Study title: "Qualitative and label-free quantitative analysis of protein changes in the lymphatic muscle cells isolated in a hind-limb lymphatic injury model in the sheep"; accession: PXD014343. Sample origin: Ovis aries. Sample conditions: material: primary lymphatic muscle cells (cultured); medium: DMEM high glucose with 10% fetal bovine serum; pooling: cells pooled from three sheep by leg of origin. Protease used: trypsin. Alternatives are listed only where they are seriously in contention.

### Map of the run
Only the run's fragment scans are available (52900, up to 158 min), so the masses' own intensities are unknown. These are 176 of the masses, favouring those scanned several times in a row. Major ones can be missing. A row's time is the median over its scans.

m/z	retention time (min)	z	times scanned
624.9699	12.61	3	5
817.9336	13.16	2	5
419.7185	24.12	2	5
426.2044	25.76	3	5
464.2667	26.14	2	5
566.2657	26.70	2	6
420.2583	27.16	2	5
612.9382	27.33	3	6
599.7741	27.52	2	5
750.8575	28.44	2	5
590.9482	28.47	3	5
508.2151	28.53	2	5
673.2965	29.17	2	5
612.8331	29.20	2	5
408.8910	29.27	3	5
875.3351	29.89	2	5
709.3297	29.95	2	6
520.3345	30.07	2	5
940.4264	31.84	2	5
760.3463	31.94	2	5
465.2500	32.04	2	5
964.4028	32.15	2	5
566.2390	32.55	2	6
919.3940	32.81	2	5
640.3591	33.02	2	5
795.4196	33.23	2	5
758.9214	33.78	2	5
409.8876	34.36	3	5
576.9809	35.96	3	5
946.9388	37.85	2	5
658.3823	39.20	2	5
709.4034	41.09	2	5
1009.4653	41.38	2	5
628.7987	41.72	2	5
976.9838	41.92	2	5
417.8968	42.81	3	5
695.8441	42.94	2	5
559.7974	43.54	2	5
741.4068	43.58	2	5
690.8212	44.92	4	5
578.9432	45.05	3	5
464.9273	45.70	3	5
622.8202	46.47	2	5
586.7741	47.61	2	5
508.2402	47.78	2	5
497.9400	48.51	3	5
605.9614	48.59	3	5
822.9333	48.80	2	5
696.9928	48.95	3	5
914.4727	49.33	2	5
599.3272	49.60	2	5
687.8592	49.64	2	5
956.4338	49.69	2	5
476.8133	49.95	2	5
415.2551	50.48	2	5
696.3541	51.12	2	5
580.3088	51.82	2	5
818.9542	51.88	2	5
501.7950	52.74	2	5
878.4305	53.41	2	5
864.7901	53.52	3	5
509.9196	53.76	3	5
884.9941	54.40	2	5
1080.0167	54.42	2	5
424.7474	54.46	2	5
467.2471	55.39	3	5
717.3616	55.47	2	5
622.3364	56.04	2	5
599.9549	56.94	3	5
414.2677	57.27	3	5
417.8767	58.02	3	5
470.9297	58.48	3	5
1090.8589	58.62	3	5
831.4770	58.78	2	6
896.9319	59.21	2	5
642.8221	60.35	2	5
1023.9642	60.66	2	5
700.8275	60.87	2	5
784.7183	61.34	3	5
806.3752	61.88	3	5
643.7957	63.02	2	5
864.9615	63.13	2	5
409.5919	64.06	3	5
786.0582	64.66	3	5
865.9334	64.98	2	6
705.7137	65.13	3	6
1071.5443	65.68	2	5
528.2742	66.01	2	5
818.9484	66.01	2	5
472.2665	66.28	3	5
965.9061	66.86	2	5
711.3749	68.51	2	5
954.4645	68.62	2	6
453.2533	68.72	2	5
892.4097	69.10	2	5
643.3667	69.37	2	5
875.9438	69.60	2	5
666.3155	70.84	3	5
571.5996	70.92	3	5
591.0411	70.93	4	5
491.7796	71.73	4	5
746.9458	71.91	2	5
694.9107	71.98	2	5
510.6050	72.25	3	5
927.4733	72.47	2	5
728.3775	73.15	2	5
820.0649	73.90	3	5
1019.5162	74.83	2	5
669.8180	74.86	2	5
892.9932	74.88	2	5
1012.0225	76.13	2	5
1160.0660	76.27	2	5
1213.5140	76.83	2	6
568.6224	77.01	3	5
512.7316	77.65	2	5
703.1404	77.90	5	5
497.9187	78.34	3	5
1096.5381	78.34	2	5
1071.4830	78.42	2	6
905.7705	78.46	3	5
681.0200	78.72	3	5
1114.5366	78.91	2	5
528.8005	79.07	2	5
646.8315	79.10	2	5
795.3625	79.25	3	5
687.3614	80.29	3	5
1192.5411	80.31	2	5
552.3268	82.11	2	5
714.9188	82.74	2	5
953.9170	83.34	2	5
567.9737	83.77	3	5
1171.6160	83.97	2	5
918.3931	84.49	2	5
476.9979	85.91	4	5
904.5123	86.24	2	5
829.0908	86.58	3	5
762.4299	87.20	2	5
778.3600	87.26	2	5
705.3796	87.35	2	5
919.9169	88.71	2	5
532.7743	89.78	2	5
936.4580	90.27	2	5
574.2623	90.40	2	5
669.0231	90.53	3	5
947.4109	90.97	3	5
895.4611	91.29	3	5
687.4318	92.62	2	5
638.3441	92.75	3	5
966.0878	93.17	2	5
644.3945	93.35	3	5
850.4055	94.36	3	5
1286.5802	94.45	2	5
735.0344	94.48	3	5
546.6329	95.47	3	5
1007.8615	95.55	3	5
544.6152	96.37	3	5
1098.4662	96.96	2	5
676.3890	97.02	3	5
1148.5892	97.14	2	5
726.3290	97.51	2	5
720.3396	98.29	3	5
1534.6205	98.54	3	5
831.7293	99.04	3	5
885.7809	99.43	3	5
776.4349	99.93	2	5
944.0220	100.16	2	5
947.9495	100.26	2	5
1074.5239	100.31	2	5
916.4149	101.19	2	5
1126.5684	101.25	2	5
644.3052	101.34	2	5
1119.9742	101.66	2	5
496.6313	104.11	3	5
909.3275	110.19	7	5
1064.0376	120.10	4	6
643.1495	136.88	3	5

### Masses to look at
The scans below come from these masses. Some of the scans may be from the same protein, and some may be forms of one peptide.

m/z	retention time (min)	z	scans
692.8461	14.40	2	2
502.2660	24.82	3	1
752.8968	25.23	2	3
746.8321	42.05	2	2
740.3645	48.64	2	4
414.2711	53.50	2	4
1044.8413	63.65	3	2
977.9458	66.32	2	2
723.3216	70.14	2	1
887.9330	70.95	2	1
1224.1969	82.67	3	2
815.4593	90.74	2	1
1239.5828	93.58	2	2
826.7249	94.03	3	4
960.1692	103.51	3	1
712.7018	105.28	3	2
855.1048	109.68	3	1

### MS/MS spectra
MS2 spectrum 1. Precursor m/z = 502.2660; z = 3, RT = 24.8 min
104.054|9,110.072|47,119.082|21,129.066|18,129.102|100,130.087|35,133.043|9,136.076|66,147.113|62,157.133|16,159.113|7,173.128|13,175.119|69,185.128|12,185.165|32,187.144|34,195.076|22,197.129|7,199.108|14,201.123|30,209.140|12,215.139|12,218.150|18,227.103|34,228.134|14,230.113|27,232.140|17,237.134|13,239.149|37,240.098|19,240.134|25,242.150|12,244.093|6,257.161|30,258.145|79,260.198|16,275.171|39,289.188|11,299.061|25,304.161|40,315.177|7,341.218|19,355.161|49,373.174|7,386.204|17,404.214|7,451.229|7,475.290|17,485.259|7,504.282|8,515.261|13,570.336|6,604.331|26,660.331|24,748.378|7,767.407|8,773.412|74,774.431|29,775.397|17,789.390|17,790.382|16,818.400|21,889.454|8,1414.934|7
Peaks accounted for:
- 147.11: y1 +K
- 404.21: y3 +QE
- 604.33: y5 +SL
- 215.14: b2 +TI
- 129.10: y1-H2O
- 130.09: y1-NH3
- 258.15: y2-H2O
- 386.20: y3-H2O
- 197.13: b2-H2O
- 187.14: a2
Call: TIKEDSNLSLQEK
Posterior probability: 75%
Runners-up: TIKEDSNLSLEQK (15%)
The order of two neighbouring residues is in doubt.
From: IQ motif containing GTPase activating protein 1 (IQGAP1, A0AC11C1R8), if the peptide is right

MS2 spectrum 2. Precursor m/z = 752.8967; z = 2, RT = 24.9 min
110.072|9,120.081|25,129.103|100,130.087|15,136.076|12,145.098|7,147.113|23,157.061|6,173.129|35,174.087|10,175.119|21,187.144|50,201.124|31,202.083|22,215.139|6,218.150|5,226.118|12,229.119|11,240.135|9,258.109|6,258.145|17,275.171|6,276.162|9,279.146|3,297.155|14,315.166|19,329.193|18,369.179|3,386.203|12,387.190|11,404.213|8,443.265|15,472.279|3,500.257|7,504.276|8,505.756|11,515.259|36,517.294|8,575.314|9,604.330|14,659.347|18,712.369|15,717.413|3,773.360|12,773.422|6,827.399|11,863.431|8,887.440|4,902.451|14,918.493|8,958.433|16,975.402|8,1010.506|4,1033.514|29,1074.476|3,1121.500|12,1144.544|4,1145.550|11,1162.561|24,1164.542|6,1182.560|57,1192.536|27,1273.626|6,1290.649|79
Peaks accounted for:
- 147.11: y1 +K
- 404.21: y3 +QE
- 517.29: y4 +L
- 604.33: y5 +S
- 717.41: y6 +L
- 918.49: y8 +SN
- 1033.51: y9 +D
- 1162.56: y10 +E
- 1290.65: y11 +K
- 215.14: b2 +TI
- 472.28: b4 +KE
- 129.10: y1-H2O
- 130.09: y1-NH3
- 258.15: y2-H2O
- 386.20: y3-H2O
- 387.19: y3-NH3
- 1144.54: y10-H2O
- 1273.63: y11-NH3
- 187.14: a2
Call: TIKEDSNLSLQEK
Posterior probability: 99%
From: IQ motif containing GTPase activating protein 1 (IQGAP1, A0AC11C1R8)
Further peaks fit a co-eluting peptide: NSIAYMDHASGNVK, charge 2, m/z 753.86; its peaks: b2 202.08, b3 315.17, y5 504.28, y6 575.31, y7 712.37, y8 827.40, y10 1121.50, y11 1192.54

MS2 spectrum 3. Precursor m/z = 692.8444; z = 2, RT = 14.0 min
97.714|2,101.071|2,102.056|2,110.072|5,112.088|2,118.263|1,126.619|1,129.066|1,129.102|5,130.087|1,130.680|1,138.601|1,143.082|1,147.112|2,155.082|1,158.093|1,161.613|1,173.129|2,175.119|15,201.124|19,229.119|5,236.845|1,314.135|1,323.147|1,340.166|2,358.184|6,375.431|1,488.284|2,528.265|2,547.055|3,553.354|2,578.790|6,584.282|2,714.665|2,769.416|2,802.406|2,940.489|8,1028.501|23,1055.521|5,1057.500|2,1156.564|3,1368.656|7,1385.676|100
Peaks accounted for:
- 175.12: y1 +R
- 553.35: y4 +HLK
- 769.42: y6 +SE
- 940.49: y8 +GN
- 1055.52: y9 +D
- 528.27: y9 2+
- 1156.56: y10 +T
- 578.79: y10 2+
- 229.12: b2 +DI
- 158.09: y1-NH3
- 201.12: a2
- 102.06: imm E
- 110.07: imm H
- 112.09: imm R-NH3
Call: DITDGNSEHLKR
Posterior probability: 99%
From: L-type lectin-like domain-containing protein (JEQ12_016611, A0A836AGW3)

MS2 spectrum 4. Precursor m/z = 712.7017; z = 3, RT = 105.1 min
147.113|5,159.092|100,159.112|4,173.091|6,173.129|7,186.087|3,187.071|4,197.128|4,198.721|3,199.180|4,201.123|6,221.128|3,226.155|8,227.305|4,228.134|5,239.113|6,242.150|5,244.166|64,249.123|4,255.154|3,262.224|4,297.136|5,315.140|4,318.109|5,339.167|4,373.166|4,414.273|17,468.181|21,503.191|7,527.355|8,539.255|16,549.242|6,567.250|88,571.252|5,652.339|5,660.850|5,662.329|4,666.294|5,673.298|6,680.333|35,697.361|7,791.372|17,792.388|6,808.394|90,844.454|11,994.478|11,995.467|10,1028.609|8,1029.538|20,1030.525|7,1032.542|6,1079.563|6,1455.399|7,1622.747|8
Peaks accounted for:
- 147.11: y1 +K
- 244.17: y2 +P
- 414.27: y4 +GL
- 527.36: y5 +I
- 844.45: y8 +MGE
- 1029.54: y10 +NA
- 239.11: b2 +HT
- 468.18: b4 +DN
- 567.25: b5 +V
- 680.33: b6 +I
- 808.39: b7 +Q
- 994.48: b8 +W
- 226.16: y2-H2O
- 549.24: b5-H2O
- 662.33: b6-H2O
- 791.37: b7-NH3
- 539.26: a5
- 652.34: a6
- 186.09: internal NA
- 187.07: internal GE
- 228.13: internal LN
- 242.15: internal IQ
- 318.11: internal MGE
- 159.09: imm W
Call: HTDNVIQWLNAMGEIGLPK
Posterior probability: 99%
From: IQ motif containing GTPase activating protein 1 (IQGAP1, A0AC11C1R8)

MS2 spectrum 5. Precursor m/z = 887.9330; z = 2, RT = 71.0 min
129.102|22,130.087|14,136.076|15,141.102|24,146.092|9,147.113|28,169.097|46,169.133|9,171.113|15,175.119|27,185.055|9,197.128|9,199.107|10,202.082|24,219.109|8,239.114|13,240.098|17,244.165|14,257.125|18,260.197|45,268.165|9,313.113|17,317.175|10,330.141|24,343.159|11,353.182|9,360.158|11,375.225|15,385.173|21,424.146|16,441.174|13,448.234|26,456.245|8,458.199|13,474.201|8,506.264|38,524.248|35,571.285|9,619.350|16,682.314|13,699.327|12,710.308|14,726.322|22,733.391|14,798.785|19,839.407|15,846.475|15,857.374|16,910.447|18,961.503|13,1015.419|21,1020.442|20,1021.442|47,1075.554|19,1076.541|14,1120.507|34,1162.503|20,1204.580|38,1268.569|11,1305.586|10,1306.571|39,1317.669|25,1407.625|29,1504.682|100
Peaks accounted for:
- 147.11: y1 +K
- 260.20: y2 +I
- 375.23: y3 +D
- 506.26: y4 +M
- 619.35: y5 +I
- 733.39: y6 +N
- 846.48: y7 +L
- 961.50: y8 +D
- 1075.55: y9 +N
- 1204.58: y10 +E
- 1317.67: y11 +L
- 202.08: b2 +SN
- 330.14: b3 +Q
- 458.20: b4 +Q
- 571.29: b5 +L
- 129.10: y1-H2O
- 130.09: y1-NH3
- 185.06: b2-NH3
- 313.11: b3-NH3
- 441.17: b4-NH3
- 682.31: b6-H2O
- 343.16: internal NDL
- 360.16: internal IMD
- 456.25: internal DLNI
- 474.20: internal NIMD
Call: SNQQLENDLNIMDIK
Posterior probability: 99%
From: IQ motif containing GTPase activating protein 1 (IQGAP1, A0AC11C1R8)

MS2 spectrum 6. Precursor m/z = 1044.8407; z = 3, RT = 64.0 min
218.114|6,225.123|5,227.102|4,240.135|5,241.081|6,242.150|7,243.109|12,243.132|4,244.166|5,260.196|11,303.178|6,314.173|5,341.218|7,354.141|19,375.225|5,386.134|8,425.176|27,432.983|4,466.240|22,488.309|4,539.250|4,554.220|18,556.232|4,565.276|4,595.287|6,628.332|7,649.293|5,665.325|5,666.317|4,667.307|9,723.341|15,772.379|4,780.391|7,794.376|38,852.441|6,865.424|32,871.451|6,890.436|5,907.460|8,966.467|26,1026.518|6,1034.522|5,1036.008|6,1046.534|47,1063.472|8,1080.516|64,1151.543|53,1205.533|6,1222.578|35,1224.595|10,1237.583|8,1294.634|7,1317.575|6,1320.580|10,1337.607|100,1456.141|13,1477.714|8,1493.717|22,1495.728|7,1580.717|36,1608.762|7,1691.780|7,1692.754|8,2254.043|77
Peaks accounted for:
- 303.18: y2 +QR
- 466.24: y3 +Y
- 595.29: y4 +E
- 723.34: y5 +Q
- 794.38: y6 +A
- 865.42: y7 +A
- 966.47: y8 +T
- 1080.52: y9 +N
- 1151.54: y10 +A
- 1222.58: y11 +A
- 1337.61: y12 +D
- 1493.72: y14 +GV
- 1580.72: y15 +S
- 243.11: b3 +QGG
- 1063.47: y9-NH3
- 1205.53: y11-NH3
- 1320.58: y12-NH3
- 1691.78: y16-NH3
- 354.14: b4-NH3
- 425.18: b5-NH3
- 554.22: b6-NH3
- 666.32: b7-H2O
- 667.31: b7-NH3
- 780.39: b8-NH3
- 907.46: b9-H2O
- 1294.63: b12-NH3
- 225.12: internal EL-H2O
- 242.15: internal LQ
- 243.13: internal EL
- 314.17: internal AEL
Call: QGGQAELLQKEELQSGVDAANTAAQEYQR
Posterior probability: 99%
From: IQ motif containing GTPase activating protein 1 (IQGAP1, A0AC11C1R8)

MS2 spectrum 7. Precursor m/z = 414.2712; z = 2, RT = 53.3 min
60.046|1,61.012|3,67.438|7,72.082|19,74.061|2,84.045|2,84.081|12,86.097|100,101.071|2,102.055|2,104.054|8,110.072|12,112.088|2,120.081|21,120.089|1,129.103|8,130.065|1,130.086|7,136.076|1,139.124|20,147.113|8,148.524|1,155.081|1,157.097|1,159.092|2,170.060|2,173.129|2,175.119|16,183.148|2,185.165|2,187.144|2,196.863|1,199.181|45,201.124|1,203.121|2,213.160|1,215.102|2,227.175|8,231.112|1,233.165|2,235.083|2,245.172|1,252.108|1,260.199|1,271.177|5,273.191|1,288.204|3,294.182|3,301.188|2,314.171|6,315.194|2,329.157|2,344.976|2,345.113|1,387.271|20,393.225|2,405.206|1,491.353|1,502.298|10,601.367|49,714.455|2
Peaks accounted for:
- 175.12: y1 +R
- 288.20: y2 +I
- 387.27: y3 +V
- 502.30: y4 +D
- 601.37: y5 +V
- 301.19: y5 2+
- 714.46: y6 +I
- 227.18: b2 +LI
- 271.18: y2-NH3
- 199.18: a2
- 185.17: internal IV-CO
- 213.16: internal IV
- 215.10: internal VD
- 314.17: internal VDV
- 72.08: imm V
- 86.10: imm L/I
- 112.09: imm R-NH3
Call: LIVDVIR
Posterior probability: 90%
From: IQ motif containing GTPase activating protein 1 (IQGAP1, A0AC11C1R8)

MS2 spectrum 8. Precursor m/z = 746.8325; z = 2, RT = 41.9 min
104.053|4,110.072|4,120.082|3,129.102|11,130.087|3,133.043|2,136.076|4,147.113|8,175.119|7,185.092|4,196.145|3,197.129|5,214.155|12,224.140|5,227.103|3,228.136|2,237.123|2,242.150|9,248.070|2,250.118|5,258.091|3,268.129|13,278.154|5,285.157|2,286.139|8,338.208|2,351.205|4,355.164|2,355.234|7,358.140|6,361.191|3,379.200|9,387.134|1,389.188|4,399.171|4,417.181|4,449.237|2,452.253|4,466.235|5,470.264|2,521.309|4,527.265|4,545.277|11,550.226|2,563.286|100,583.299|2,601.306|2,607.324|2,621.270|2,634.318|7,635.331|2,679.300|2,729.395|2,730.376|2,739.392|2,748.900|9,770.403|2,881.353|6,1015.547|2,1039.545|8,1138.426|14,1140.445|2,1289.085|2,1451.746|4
Peaks accounted for:
- 147.11: y1 +K
- 550.23: y4 +C[Carbamidomethyl]NE
- 621.27: y5 +A
- 881.35: y7 +EM
- 1138.43: y9 +PC[Carbamidomethyl]
- 242.15: b2 +QL
- 355.23: b3 +L
- 129.10: y1-H2O
- 130.09: y1-NH3
- 224.14: b2-H2O
- 338.21: b3-NH3
- 214.16: a2
- 104.05: imm M
- 133.04: imm C(cam)
Call: QLLPC[Carbamidomethyl]EMAC[Carbamidomethyl]NEK
Posterior probability: 99%
From: N-acetylneuraminate synthase (NANS, A0AC11ANC5)

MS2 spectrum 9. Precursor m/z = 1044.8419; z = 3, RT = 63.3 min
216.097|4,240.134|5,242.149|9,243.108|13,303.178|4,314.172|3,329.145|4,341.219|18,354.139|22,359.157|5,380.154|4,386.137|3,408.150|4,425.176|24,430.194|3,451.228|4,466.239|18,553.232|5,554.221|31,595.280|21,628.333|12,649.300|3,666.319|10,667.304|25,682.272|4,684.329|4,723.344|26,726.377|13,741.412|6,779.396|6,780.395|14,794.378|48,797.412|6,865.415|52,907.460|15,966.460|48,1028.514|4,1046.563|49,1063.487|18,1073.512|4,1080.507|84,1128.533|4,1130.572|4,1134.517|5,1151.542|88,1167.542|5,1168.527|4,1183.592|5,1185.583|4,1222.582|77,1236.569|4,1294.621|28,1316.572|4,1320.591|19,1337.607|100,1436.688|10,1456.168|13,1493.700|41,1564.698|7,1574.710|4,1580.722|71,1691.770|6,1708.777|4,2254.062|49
Same precursor as scan 6. The peaks in common include that scan's y7, y8, y9, y10, y11, y12, y14 and y15.
Peaks accounted for:
- 303.18: y2 +QR
- 466.24: y3 +Y
- 595.28: y4 +E
- 723.34: y5 +Q
- 794.38: y6 +A
- 865.42: y7 +A
- 966.46: y8 +T
- 1080.51: y9 +N
- 1151.54: y10 +A
- 1222.58: y11 +A
- 1337.61: y12 +D
- 1436.69: y13 +V
- 1493.70: y14 +G
- 1580.72: y15 +S
- 1708.78: y16 +Q
- 243.11: b3 +QGG
- 684.33: b7
- 797.41: b8 +L
- 1063.49: y9-NH3
- 1134.52: y10-NH3
- 1320.59: y12-NH3
- 1691.77: y16-NH3
- 354.14: b4-NH3
- 425.18: b5-NH3
- 553.23: b6-H2O
- 554.22: b6-NH3
- 666.32: b7-H2O
- 667.30: b7-NH3
- 779.40: b8-H2O
- 780.40: b8-NH3
- 907.46: b9-H2O
- 1294.62: b12-NH3
- 216.10: internal QS
- 242.15: internal LQ
- 314.17: internal AEL
- 329.15: internal QAE
- 359.16: internal SGVD
Call: QGGQAELLQKEELQSGVDAANTAAQEYQR
Posterior probability: 99%
From: IQ motif containing GTPase activating protein 1 (IQGAP1, A0AC11C1R8)

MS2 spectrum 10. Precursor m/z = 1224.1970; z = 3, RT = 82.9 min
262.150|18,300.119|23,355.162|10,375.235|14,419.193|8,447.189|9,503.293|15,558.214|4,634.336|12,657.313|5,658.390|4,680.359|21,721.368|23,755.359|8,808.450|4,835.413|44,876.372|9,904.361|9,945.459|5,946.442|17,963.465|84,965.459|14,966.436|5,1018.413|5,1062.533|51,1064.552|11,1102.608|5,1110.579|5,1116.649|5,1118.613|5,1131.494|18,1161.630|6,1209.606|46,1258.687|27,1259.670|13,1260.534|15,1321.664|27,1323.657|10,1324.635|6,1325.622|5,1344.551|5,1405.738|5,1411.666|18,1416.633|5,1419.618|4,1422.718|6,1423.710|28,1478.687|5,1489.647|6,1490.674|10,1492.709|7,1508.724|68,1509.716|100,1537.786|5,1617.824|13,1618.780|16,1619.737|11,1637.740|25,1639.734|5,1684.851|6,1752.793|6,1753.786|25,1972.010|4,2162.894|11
Peaks accounted for:
- 262.15: y2 +SR
- 375.24: y3 +L
- 503.29: y4 +Q
- 634.34: y5 +M
- 721.37: y6 +S
- 835.41: y7 +N
- 963.47: y8 +Q
- 1062.53: y9 +V
- 1209.61: y10 +F
- 1324.64: y11 +D
- 1411.67: y12 +S
- 1508.72: y13 +P
- 1637.74: y14 +E
- 1752.79: y15 +D
- 904.36: b7
- 1018.41: b8 +N
- 1131.49: b9 +L
- 1260.53: b10 +E
- 1489.65: b12 +TQ
- 2162.89: b18
- 945.46: y8-H2O
- 946.44: y8-NH3
- 1619.74: y14-H2O
- 1344.55: b11-NH3
- 876.37: a7
- 300.12: internal PSD
- 447.19: internal PSDF
- 1509.72: y13 13C
Call: GGYYYYHNLETQEGGWDEPSDFVQNSMQLSR
Posterior probability: 99%
From: IQ motif containing GTPase activating protein 1 (IQGAP1, A0AC11C1R8)

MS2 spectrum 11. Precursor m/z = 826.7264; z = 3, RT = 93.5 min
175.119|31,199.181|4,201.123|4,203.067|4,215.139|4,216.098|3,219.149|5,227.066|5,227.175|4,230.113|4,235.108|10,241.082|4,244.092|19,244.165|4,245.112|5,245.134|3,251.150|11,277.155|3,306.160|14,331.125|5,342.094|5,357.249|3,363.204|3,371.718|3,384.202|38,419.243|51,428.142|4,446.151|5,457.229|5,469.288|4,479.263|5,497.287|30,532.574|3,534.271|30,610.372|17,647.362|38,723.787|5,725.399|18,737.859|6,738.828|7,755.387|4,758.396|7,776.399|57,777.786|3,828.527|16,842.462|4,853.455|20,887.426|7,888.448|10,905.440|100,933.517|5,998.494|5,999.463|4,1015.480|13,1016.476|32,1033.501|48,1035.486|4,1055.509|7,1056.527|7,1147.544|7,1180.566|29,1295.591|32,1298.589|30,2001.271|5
Peaks accounted for:
- 175.12: y1 +R
- 306.16: y2 +M
- 419.24: y3 +L
- 534.27: y4 +D
- 647.36: y5 +L
- 776.40: y6 +E
- 905.44: y7 +E
- 1033.50: y8 +Q
- 1180.57: y9 +F
- 1295.59: y10 +D
- 384.20: b3 +FVH
- 497.29: b4 +L
- 610.37: b5 +L
- 725.40: b6 +D
- 363.20: b6 2+
- 853.46: b7 +Q
- 1055.51: b9 +SD
- 1298.59: b11 +QD
- 758.40: y6-H2O
- 887.43: y7-H2O
- 1015.48: y8-H2O
- 1016.48: y8-NH3
- 219.15: a2
- 199.18: internal LL-CO
- 203.07: internal SD
- 216.10: internal QS
- 227.18: internal LL
- 244.09: internal DQ
- 245.13: internal LM
- 251.15: internal HL
- 331.13: internal DQS
- 446.15: internal DQSD
- 479.26: internal HLLD
Call: FVHLLDQSDQDFQEELDLMR
Posterior probability: 99%
From: IQ motif containing GTPase activating protein 1 (IQGAP1, A0AC11C1R8)

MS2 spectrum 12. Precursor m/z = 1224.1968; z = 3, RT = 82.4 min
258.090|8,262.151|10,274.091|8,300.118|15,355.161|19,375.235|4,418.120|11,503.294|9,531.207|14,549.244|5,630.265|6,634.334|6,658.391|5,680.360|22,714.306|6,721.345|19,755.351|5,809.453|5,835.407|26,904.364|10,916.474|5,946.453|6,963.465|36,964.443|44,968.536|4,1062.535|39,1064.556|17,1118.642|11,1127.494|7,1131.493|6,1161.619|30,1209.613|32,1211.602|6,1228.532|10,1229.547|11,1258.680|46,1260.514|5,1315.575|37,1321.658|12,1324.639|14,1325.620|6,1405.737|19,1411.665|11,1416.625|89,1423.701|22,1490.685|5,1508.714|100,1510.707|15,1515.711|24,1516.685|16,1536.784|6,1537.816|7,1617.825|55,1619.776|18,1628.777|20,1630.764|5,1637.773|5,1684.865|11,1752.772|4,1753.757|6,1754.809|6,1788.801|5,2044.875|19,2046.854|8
The same precursor as scan 10. The peaks in common include that scan's y8, y9, y10, y11, y12, y13, y14 and y15.
Peaks accounted for:
- 262.15: y2 +SR
- 375.24: y3 +L
- 503.29: y4 +Q
- 634.33: y5 +M
- 835.41: y7 +NS
- 963.47: y8 +Q
- 1062.54: y9 +V
- 1209.61: y10 +F
- 1324.64: y11 +D
- 1411.67: y12 +S
- 1508.71: y13 +P
- 1637.77: y14 +E
- 1752.77: y15 +D
- 904.36: b7
- 1131.49: b9 +NL
- 1260.51: b10 +E
- 946.45: y8-NH3
- 1490.69: y13-H2O
- 300.12: internal PSD
Call: GGYYYYHNLETQEGGWDEPSDFVQNSMQLSR
Posterior probability: 99%
From: IQ motif containing GTPase activating protein 1 (IQGAP1, A0AC11C1R8)
Further peaks fit a co-eluting peptide: LVTSPC[Carbamidomethyl]C[Carbamidomethyl]IVTSTYGWTANMER, charge 2, m/z 1223.56; its peaks: y4 549.24, y9 1127.49, y11 1315.58, y12 1416.63, y14 1628.78, y15 1788.80

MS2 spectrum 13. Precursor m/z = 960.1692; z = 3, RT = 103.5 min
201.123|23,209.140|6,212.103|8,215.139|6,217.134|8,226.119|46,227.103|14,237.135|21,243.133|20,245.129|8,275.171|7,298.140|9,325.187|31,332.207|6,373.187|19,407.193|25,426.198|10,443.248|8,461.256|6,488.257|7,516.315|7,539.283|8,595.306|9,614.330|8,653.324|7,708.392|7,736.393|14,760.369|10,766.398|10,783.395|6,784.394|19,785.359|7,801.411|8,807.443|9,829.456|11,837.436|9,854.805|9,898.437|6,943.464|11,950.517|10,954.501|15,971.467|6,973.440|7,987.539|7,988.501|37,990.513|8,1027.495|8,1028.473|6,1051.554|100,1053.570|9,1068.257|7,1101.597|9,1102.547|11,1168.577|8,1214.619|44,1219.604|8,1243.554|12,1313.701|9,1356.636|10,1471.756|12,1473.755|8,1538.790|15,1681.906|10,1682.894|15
Peaks accounted for:
- 275.17: y2 +QK
- 736.39: y6
- 807.44: y7 +A
- 954.50: y8 +F
- 1051.55: y9 +P
- 1214.62: y10 +Y
- 1313.70: y11 +V
- 1538.79: y13 +PQ
- 990.51: y17 2+
- 201.12: b2 +TV
- 443.25: b4 +LE
- 801.41: b7 +LMN
- 1027.50: b9 +PE
- 783.40: b7-H2O
- 784.39: b7-NH3
- 298.14: internal PEA
- 325.19: internal PQV
- 426.20: internal PEAQ
- 539.28: internal PEAQL
- 614.33: internal PFAANL
Call: TVLELMNPEAQLPQVYPFAANLYQK via the M+1 peak
Posterior probability: 98%
From: IQ motif containing GTPase activating protein 1 (IQGAP1, A0AC11C1R8)

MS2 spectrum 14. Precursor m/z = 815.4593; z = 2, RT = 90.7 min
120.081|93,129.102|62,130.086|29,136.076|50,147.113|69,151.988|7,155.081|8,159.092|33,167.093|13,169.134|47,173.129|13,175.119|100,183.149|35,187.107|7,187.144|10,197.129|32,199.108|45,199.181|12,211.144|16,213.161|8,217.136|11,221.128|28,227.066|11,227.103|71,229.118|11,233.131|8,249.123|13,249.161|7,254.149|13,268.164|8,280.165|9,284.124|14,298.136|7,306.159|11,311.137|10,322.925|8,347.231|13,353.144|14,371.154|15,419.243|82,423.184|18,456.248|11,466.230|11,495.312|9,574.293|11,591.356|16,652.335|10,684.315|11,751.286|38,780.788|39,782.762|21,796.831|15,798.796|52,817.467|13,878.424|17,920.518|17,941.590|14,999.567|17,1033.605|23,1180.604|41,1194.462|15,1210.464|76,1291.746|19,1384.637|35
Peaks accounted for:
- 147.11: y1 +K
- 347.23: y3 +TV
- 591.36: y5 +ML
- 920.52: y8 +TLD
- 1033.61: y9 +L
- 211.14: b2 +IP
- 129.10: y1-H2O
- 130.09: y1-NH3
- 466.23: b5-H2O
- 183.15: a2
Call: IPEGSILTLDMLTVK
Posterior probability: 85%
From: N-acetylneuraminate synthase (NANS, A0AC11ANC5)

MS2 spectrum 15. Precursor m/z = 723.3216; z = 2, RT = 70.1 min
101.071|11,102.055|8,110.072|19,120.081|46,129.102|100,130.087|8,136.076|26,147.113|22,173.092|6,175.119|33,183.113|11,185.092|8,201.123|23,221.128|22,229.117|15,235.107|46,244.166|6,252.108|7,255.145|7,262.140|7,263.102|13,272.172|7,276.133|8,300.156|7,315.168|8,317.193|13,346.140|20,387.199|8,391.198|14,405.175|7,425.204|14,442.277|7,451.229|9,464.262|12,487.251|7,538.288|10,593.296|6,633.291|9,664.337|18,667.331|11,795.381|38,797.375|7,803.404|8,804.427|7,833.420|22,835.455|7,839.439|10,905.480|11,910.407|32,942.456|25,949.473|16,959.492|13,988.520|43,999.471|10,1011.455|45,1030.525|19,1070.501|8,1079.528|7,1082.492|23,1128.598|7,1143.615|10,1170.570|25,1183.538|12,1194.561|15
Peaks accounted for:
- 175.12: y1 +R
- 317.19: y3 +AA
- 464.26: y4 +F
- 664.34: y6 +AE
- 795.38: y7 +M
- 910.41: y8 +D
- 1011.46: y9 +T
- 1082.49: y10 +A
- 1183.54: y11 +T
- 263.10: b2 +DF
- 346.14: b3-H2O
- 235.11: a2
- 102.06: imm E
- 120.08: imm F
Call: DFTATDMAEFAAR
Posterior probability: 99%
From: 3-ketoacyl-CoA thiolase, mitochondrial (JEQ12_012031, A0A835ZP72)
Further peaks fit a co-eluting peptide: GSGVIAGVWLEEAR, charge 2, m/z 722.38; its peaks: y6 803.40, y8 959.49, y9 1030.53, y10 1143.62

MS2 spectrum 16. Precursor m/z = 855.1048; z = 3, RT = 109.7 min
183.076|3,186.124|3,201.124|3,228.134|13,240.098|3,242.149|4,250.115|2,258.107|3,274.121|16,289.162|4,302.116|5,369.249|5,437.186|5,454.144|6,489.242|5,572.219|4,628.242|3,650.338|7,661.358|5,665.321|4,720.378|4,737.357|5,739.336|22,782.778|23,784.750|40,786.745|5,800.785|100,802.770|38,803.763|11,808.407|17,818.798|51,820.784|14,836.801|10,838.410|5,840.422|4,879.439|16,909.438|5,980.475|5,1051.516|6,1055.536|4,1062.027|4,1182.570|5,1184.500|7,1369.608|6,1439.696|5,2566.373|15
Peaks accounted for:
- 289.16: y2 +NR
- 489.24: y4 +AE
- 739.34: y6 +SY
- 838.41: y7 +V
- 909.44: y8 +A
- 1184.50: y10 +DC[Carbamidomethyl]
Call: IGIASQALGIAQAALDC[Carbamidomethyl]AVSYAENR via the M+1 peak
Posterior probability: 85%
From: Acyl-CoA dehydrogenase short chain (ACADS, A0AC11ERZ9)

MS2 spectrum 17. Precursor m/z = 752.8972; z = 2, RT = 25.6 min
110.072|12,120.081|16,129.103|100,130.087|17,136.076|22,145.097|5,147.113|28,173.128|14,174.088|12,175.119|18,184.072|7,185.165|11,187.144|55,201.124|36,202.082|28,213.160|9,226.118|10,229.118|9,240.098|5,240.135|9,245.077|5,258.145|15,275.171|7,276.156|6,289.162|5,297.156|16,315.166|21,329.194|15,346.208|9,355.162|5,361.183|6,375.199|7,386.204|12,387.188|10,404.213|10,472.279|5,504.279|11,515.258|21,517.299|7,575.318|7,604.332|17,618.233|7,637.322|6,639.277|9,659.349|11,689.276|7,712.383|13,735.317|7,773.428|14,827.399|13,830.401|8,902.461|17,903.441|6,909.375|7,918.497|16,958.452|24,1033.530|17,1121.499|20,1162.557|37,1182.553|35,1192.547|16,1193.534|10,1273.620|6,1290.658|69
The same precursor as scan 2. Recurring here: that scan's y1, y3, y4, y5, y8, y9, y10 and y11.
Peaks accounted for:
- 147.11: y1 +K
- 276.16: y2 +E
- 404.21: y3 +Q
- 517.30: y4 +L
- 604.33: y5 +S
- 918.50: y8 +SNL
- 1033.53: y9 +D
- 1162.56: y10 +E
- 1290.66: y11 +K
- 472.28: b4
- 129.10: y1-H2O
- 130.09: y1-NH3
- 258.15: y2-H2O
- 386.20: y3-H2O
- 387.19: y3-NH3
- 1273.62: y11-NH3
- 637.32: y11-NH3 2+
- 187.14: a2
Call: TIKEDSNLSLQEK
Posterior probability: 99%
From: IQ motif containing GTPase activating protein 1 (IQGAP1, A0AC11C1R8)
Further peaks fit a co-eluting peptide: NSIAYMDHASGNVK, charge 2, m/z 753.85; its peaks: b2 202.08, b3 315.17, y5 504.28, y6 575.32, y8 827.40, y11 1192.55

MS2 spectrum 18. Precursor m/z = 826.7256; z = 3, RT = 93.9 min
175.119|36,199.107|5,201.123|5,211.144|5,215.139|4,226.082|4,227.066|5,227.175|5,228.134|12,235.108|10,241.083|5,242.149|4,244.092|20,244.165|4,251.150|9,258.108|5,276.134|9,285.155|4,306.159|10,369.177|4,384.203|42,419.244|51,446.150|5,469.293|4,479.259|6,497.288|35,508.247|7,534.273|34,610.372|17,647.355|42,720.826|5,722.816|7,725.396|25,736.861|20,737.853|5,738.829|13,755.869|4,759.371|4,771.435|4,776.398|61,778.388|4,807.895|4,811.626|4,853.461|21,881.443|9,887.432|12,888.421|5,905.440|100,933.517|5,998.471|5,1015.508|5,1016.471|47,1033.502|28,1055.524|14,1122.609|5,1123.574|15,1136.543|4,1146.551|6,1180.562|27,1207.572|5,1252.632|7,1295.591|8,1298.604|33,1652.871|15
The same precursor as scan 11 and at about the same time. Shared peaks include that scan's y3, y4, y5, y6, y7, y8, y9 and y10.
Peaks accounted for:
- 175.12: y1 +R
- 306.16: y2 +M
- 419.24: y3 +L
- 534.27: y4 +D
- 647.36: y5 +L
- 776.40: y6 +E
- 905.44: y7 +E
- 1033.50: y8 +Q
- 1180.56: y9 +F
- 1295.59: y10 +D
- 384.20: b3 +FVH
- 497.29: b4 +L
- 610.37: b5 +L
- 725.40: b6 +D
- 853.46: b7 +Q
- 1055.52: b9 +SD
- 1298.60: b11 +QD
- 759.37: y6-NH3
- 887.43: y7-H2O
- 888.42: y7-NH3
- 1016.47: y8-NH3
- 508.25: y8-H2O 2+
- 469.29: a4
- 227.18: internal LL
- 244.09: internal DQ
- 251.15: internal HL
- 258.11: internal QE
- 276.13: internal FQ
- 446.15: internal DQSD
- 479.26: internal HLLD
Call: FVHLLDQSDQDFQEELDLMR
Posterior probability: 99%
From: IQ motif containing GTPase activating protein 1 (IQGAP1, A0AC11C1R8)

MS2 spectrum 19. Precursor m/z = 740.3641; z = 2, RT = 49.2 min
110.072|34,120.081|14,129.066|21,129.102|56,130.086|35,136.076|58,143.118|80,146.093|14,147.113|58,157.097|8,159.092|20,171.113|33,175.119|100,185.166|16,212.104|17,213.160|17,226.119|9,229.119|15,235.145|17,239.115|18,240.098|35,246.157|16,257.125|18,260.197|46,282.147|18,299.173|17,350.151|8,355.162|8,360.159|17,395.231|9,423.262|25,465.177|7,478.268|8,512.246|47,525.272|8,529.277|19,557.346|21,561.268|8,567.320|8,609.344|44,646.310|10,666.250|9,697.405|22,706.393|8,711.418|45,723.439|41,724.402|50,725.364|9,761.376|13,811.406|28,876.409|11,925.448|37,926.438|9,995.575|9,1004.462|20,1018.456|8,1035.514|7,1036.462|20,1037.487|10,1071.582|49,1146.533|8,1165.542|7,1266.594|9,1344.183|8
Peaks accounted for:
- 147.11: y1 +K
- 260.20: y2 +L
- 423.26: y3 +Y
- 609.34: y4 +W
- 811.41: y6 +SD
- 925.45: y7 +N
- 171.11: b2 +GL
- 299.17: b3 +Q
- 129.10: y1-H2O
- 130.09: y1-NH3
- 646.31: y10-H2O 2+
- 282.15: b3-NH3
- 143.12: a2
- 465.18: internal DWY
- 136.08: imm Y
- 159.09: imm W
Call: GLQQQNSDWYLK
Posterior probability: 99%
From: IQ motif containing GTPase activating protein 1 (IQGAP1, A0AC11C1R8)

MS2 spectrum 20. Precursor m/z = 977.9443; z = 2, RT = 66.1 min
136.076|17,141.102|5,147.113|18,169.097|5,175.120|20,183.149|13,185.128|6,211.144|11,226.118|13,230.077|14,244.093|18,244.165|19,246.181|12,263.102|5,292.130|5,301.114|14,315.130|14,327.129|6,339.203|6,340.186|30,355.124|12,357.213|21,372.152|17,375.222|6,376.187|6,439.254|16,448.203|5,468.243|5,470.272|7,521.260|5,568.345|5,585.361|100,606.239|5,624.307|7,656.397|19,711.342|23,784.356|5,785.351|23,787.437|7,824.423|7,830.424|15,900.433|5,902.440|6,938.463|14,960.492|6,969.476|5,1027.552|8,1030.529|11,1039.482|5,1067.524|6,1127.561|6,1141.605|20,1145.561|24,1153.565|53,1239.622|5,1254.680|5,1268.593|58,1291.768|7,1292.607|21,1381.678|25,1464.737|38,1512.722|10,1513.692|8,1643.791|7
Peaks accounted for:
- 147.11: y1 +K
- 246.18: y2 +V
- 375.22: y3 +E
- 585.36: y5 +PI
- 656.40: y6 +A
- 787.44: y7 +M
- 1030.53: y9 +NE
- 1145.56: y10 +D
- 1292.61: y11 +F
- 1512.72: y13 +GY
- 372.15: b4
- 357.21: y3-H2O
- 355.12: b4-NH3
- 244.09: internal DAG
- 292.13: internal AGY
- 301.11: internal AND
- 340.19: internal PIE
- 439.25: internal PIEV
- 136.08: imm Y
Call: AANDAGYFDNEMAPIEVK
Posterior probability: 99%
From: 3-ketoacyl-CoA thiolase, mitochondrial (JEQ12_012031, A0A835ZP72)
Further peaks fit a co-eluting peptide: LAQDFLDSQNLSAYNTR, charge 2, m/z 978.48; its peaks: y1 175.12, b2 185.13, y5 624.31, y6 711.34, y7 824.42, y8 938.46, y10 1153.57, y11 1268.59, y12 1381.68

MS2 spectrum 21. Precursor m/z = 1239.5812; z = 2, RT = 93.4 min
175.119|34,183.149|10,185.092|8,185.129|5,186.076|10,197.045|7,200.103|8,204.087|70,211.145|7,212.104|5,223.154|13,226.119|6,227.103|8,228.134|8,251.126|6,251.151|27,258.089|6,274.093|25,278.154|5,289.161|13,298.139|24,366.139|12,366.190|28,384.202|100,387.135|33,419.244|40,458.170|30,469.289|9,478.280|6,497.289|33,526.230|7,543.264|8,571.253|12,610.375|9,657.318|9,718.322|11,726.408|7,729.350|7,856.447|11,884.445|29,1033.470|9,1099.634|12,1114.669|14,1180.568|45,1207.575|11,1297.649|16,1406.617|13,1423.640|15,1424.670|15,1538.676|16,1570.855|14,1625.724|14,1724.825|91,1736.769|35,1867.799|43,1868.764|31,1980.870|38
The same neutral mass as scan 18, at another charge and at about the same time. Shared peaks include scan 18's b3, b4, b5, y1, y3 and y9.
Peaks accounted for:
- 175.12: y1 +R
- 419.24: y3 +LM
- 1180.57: y9
- 1423.64: y11 +QD
- 1538.68: y12 +D
- 1625.72: y13 +S
- 1868.76: y15 +DQ
- 384.20: b3 +FVH
- 497.29: b4 +L
- 610.38: b5 +L
- 1406.62: y11-NH3
- 1736.77: y14-NH3
- 366.19: b3-H2O
- 469.29: a4
Call: FVHLLDQSDQDFQEELDLMR
Posterior probability: 90%
From: IQ motif containing GTPase activating protein 1 (IQGAP1, A0AC11C1R8)

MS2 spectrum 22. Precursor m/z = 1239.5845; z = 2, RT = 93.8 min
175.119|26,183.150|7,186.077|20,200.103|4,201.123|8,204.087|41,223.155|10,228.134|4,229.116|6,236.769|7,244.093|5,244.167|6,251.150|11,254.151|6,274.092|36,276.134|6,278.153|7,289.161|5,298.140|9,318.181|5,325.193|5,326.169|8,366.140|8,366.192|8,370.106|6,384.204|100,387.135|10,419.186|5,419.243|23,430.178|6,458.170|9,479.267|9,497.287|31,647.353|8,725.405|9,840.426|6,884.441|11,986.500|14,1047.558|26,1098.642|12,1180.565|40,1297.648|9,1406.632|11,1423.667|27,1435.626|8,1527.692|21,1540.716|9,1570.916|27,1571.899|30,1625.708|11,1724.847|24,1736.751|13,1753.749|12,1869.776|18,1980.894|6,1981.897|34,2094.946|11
The same neutral mass as scan 18, in a different charge state and at about the same time. Recurring here: scan 18's b3, b4, b6, y1, y3, y5 and y9.
Peaks accounted for:
- 175.12: y1 +R
- 419.24: y3 +LM
- 647.35: y5 +LD
- 1180.57: y9
- 1423.67: y11 +QD
- 1625.71: y13 +SD
- 1753.75: y14 +Q
- 1981.90: y16 +LD
- 2094.95: y17 +L
- 384.20: b3 +FVH
- 497.29: b4 +L
- 725.41: b6 +LD
- 1406.63: y11-NH3
- 1736.75: y14-NH3
- 366.19: b3-H2O
- 201.12: internal LD-CO
- 223.16: internal HL-CO
- 229.12: internal LD
- 244.09: internal DQ
- 251.15: internal HL
- 276.13: internal FQ
Call: FVHLLDQSDQDFQEELDLMR
Posterior probability: 90%
From: IQ motif containing GTPase activating protein 1 (IQGAP1, A0AC11C1R8)

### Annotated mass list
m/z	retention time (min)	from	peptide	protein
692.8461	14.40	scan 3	DITDGNSEHLKR	L-type lectin-like domain-containing protein (A0A836AGW3)
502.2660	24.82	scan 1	TIKEDSNLSLQEK (uncertain)	IQGAP1, if the peptide is right
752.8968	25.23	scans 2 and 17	TIKEDSNLSLQEK	IQGAP1
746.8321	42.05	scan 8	QLLPC[Carbamidomethyl]EMAC[Carbamidomethyl]NEK	NANS
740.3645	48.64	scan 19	GLQQQNSDWYLK	IQGAP1
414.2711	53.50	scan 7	LIVDVIR	IQGAP1
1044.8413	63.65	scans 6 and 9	QGGQAELLQKEELQSGVDAANTAAQEYQR	IQGAP1
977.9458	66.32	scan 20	AANDAGYFDNEMAPIEVK	3-ketoacyl-CoA thiolase, mitochondrial (A0A835ZP72)
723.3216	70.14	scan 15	DFTATDMAEFAAR	3-ketoacyl-CoA thiolase, mitochondrial (A0A835ZP72)
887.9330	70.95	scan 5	SNQQLENDLNIMDIK	IQGAP1
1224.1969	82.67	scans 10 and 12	GGYYYYHNLETQEGGWDEPSDFVQNSMQLSR	IQGAP1
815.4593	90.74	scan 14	IPEGSILTLDMLTVK	NANS
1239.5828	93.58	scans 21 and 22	FVHLLDQSDQDFQEELDLMR	IQGAP1
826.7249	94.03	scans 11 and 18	FVHLLDQSDQDFQEELDLMR	IQGAP1
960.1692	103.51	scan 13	TVLELMNPEAQLPQVYPFAANLYQK via the M+1 peak	IQGAP1
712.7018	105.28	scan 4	HTDNVIQWLNAMGEIGLPK	IQGAP1
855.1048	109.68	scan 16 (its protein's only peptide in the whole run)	IGIASQALGIAQAALDC[Carbamidomethyl]AVSYAENR via the M+1 peak	ACADS (rests on one peptide)

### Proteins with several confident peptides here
- Scans 2, 4, 5, 6, 7, 9, 10, 11, 12, 13, 17, 18, 19, 21 and 22: 9 peptides of IQ motif containing GTPase activating protein 1 (IQGAP1, A0AC11C1R8). These scans cover residues 112-130, 337-348, 359-387, 407-431, 692-722, 872-891, 902-916, 1391-1397 and 1443-1455 of its 1657 residues. Scan 1 may belong here too.
- Scans 8 and 14: 2 peptides of N-acetylneuraminate synthase (NANS, A0AC11ANC5). These scans cover residues 279-290 and 301-315 of its 359 residues.
- Scans 15 and 20: 2 peptides of 3-ketoacyl-CoA thiolase, mitochondrial (JEQ12_012031, A0A835ZP72). These scans cover residues 26-38 and 192-209 of its 498 residues.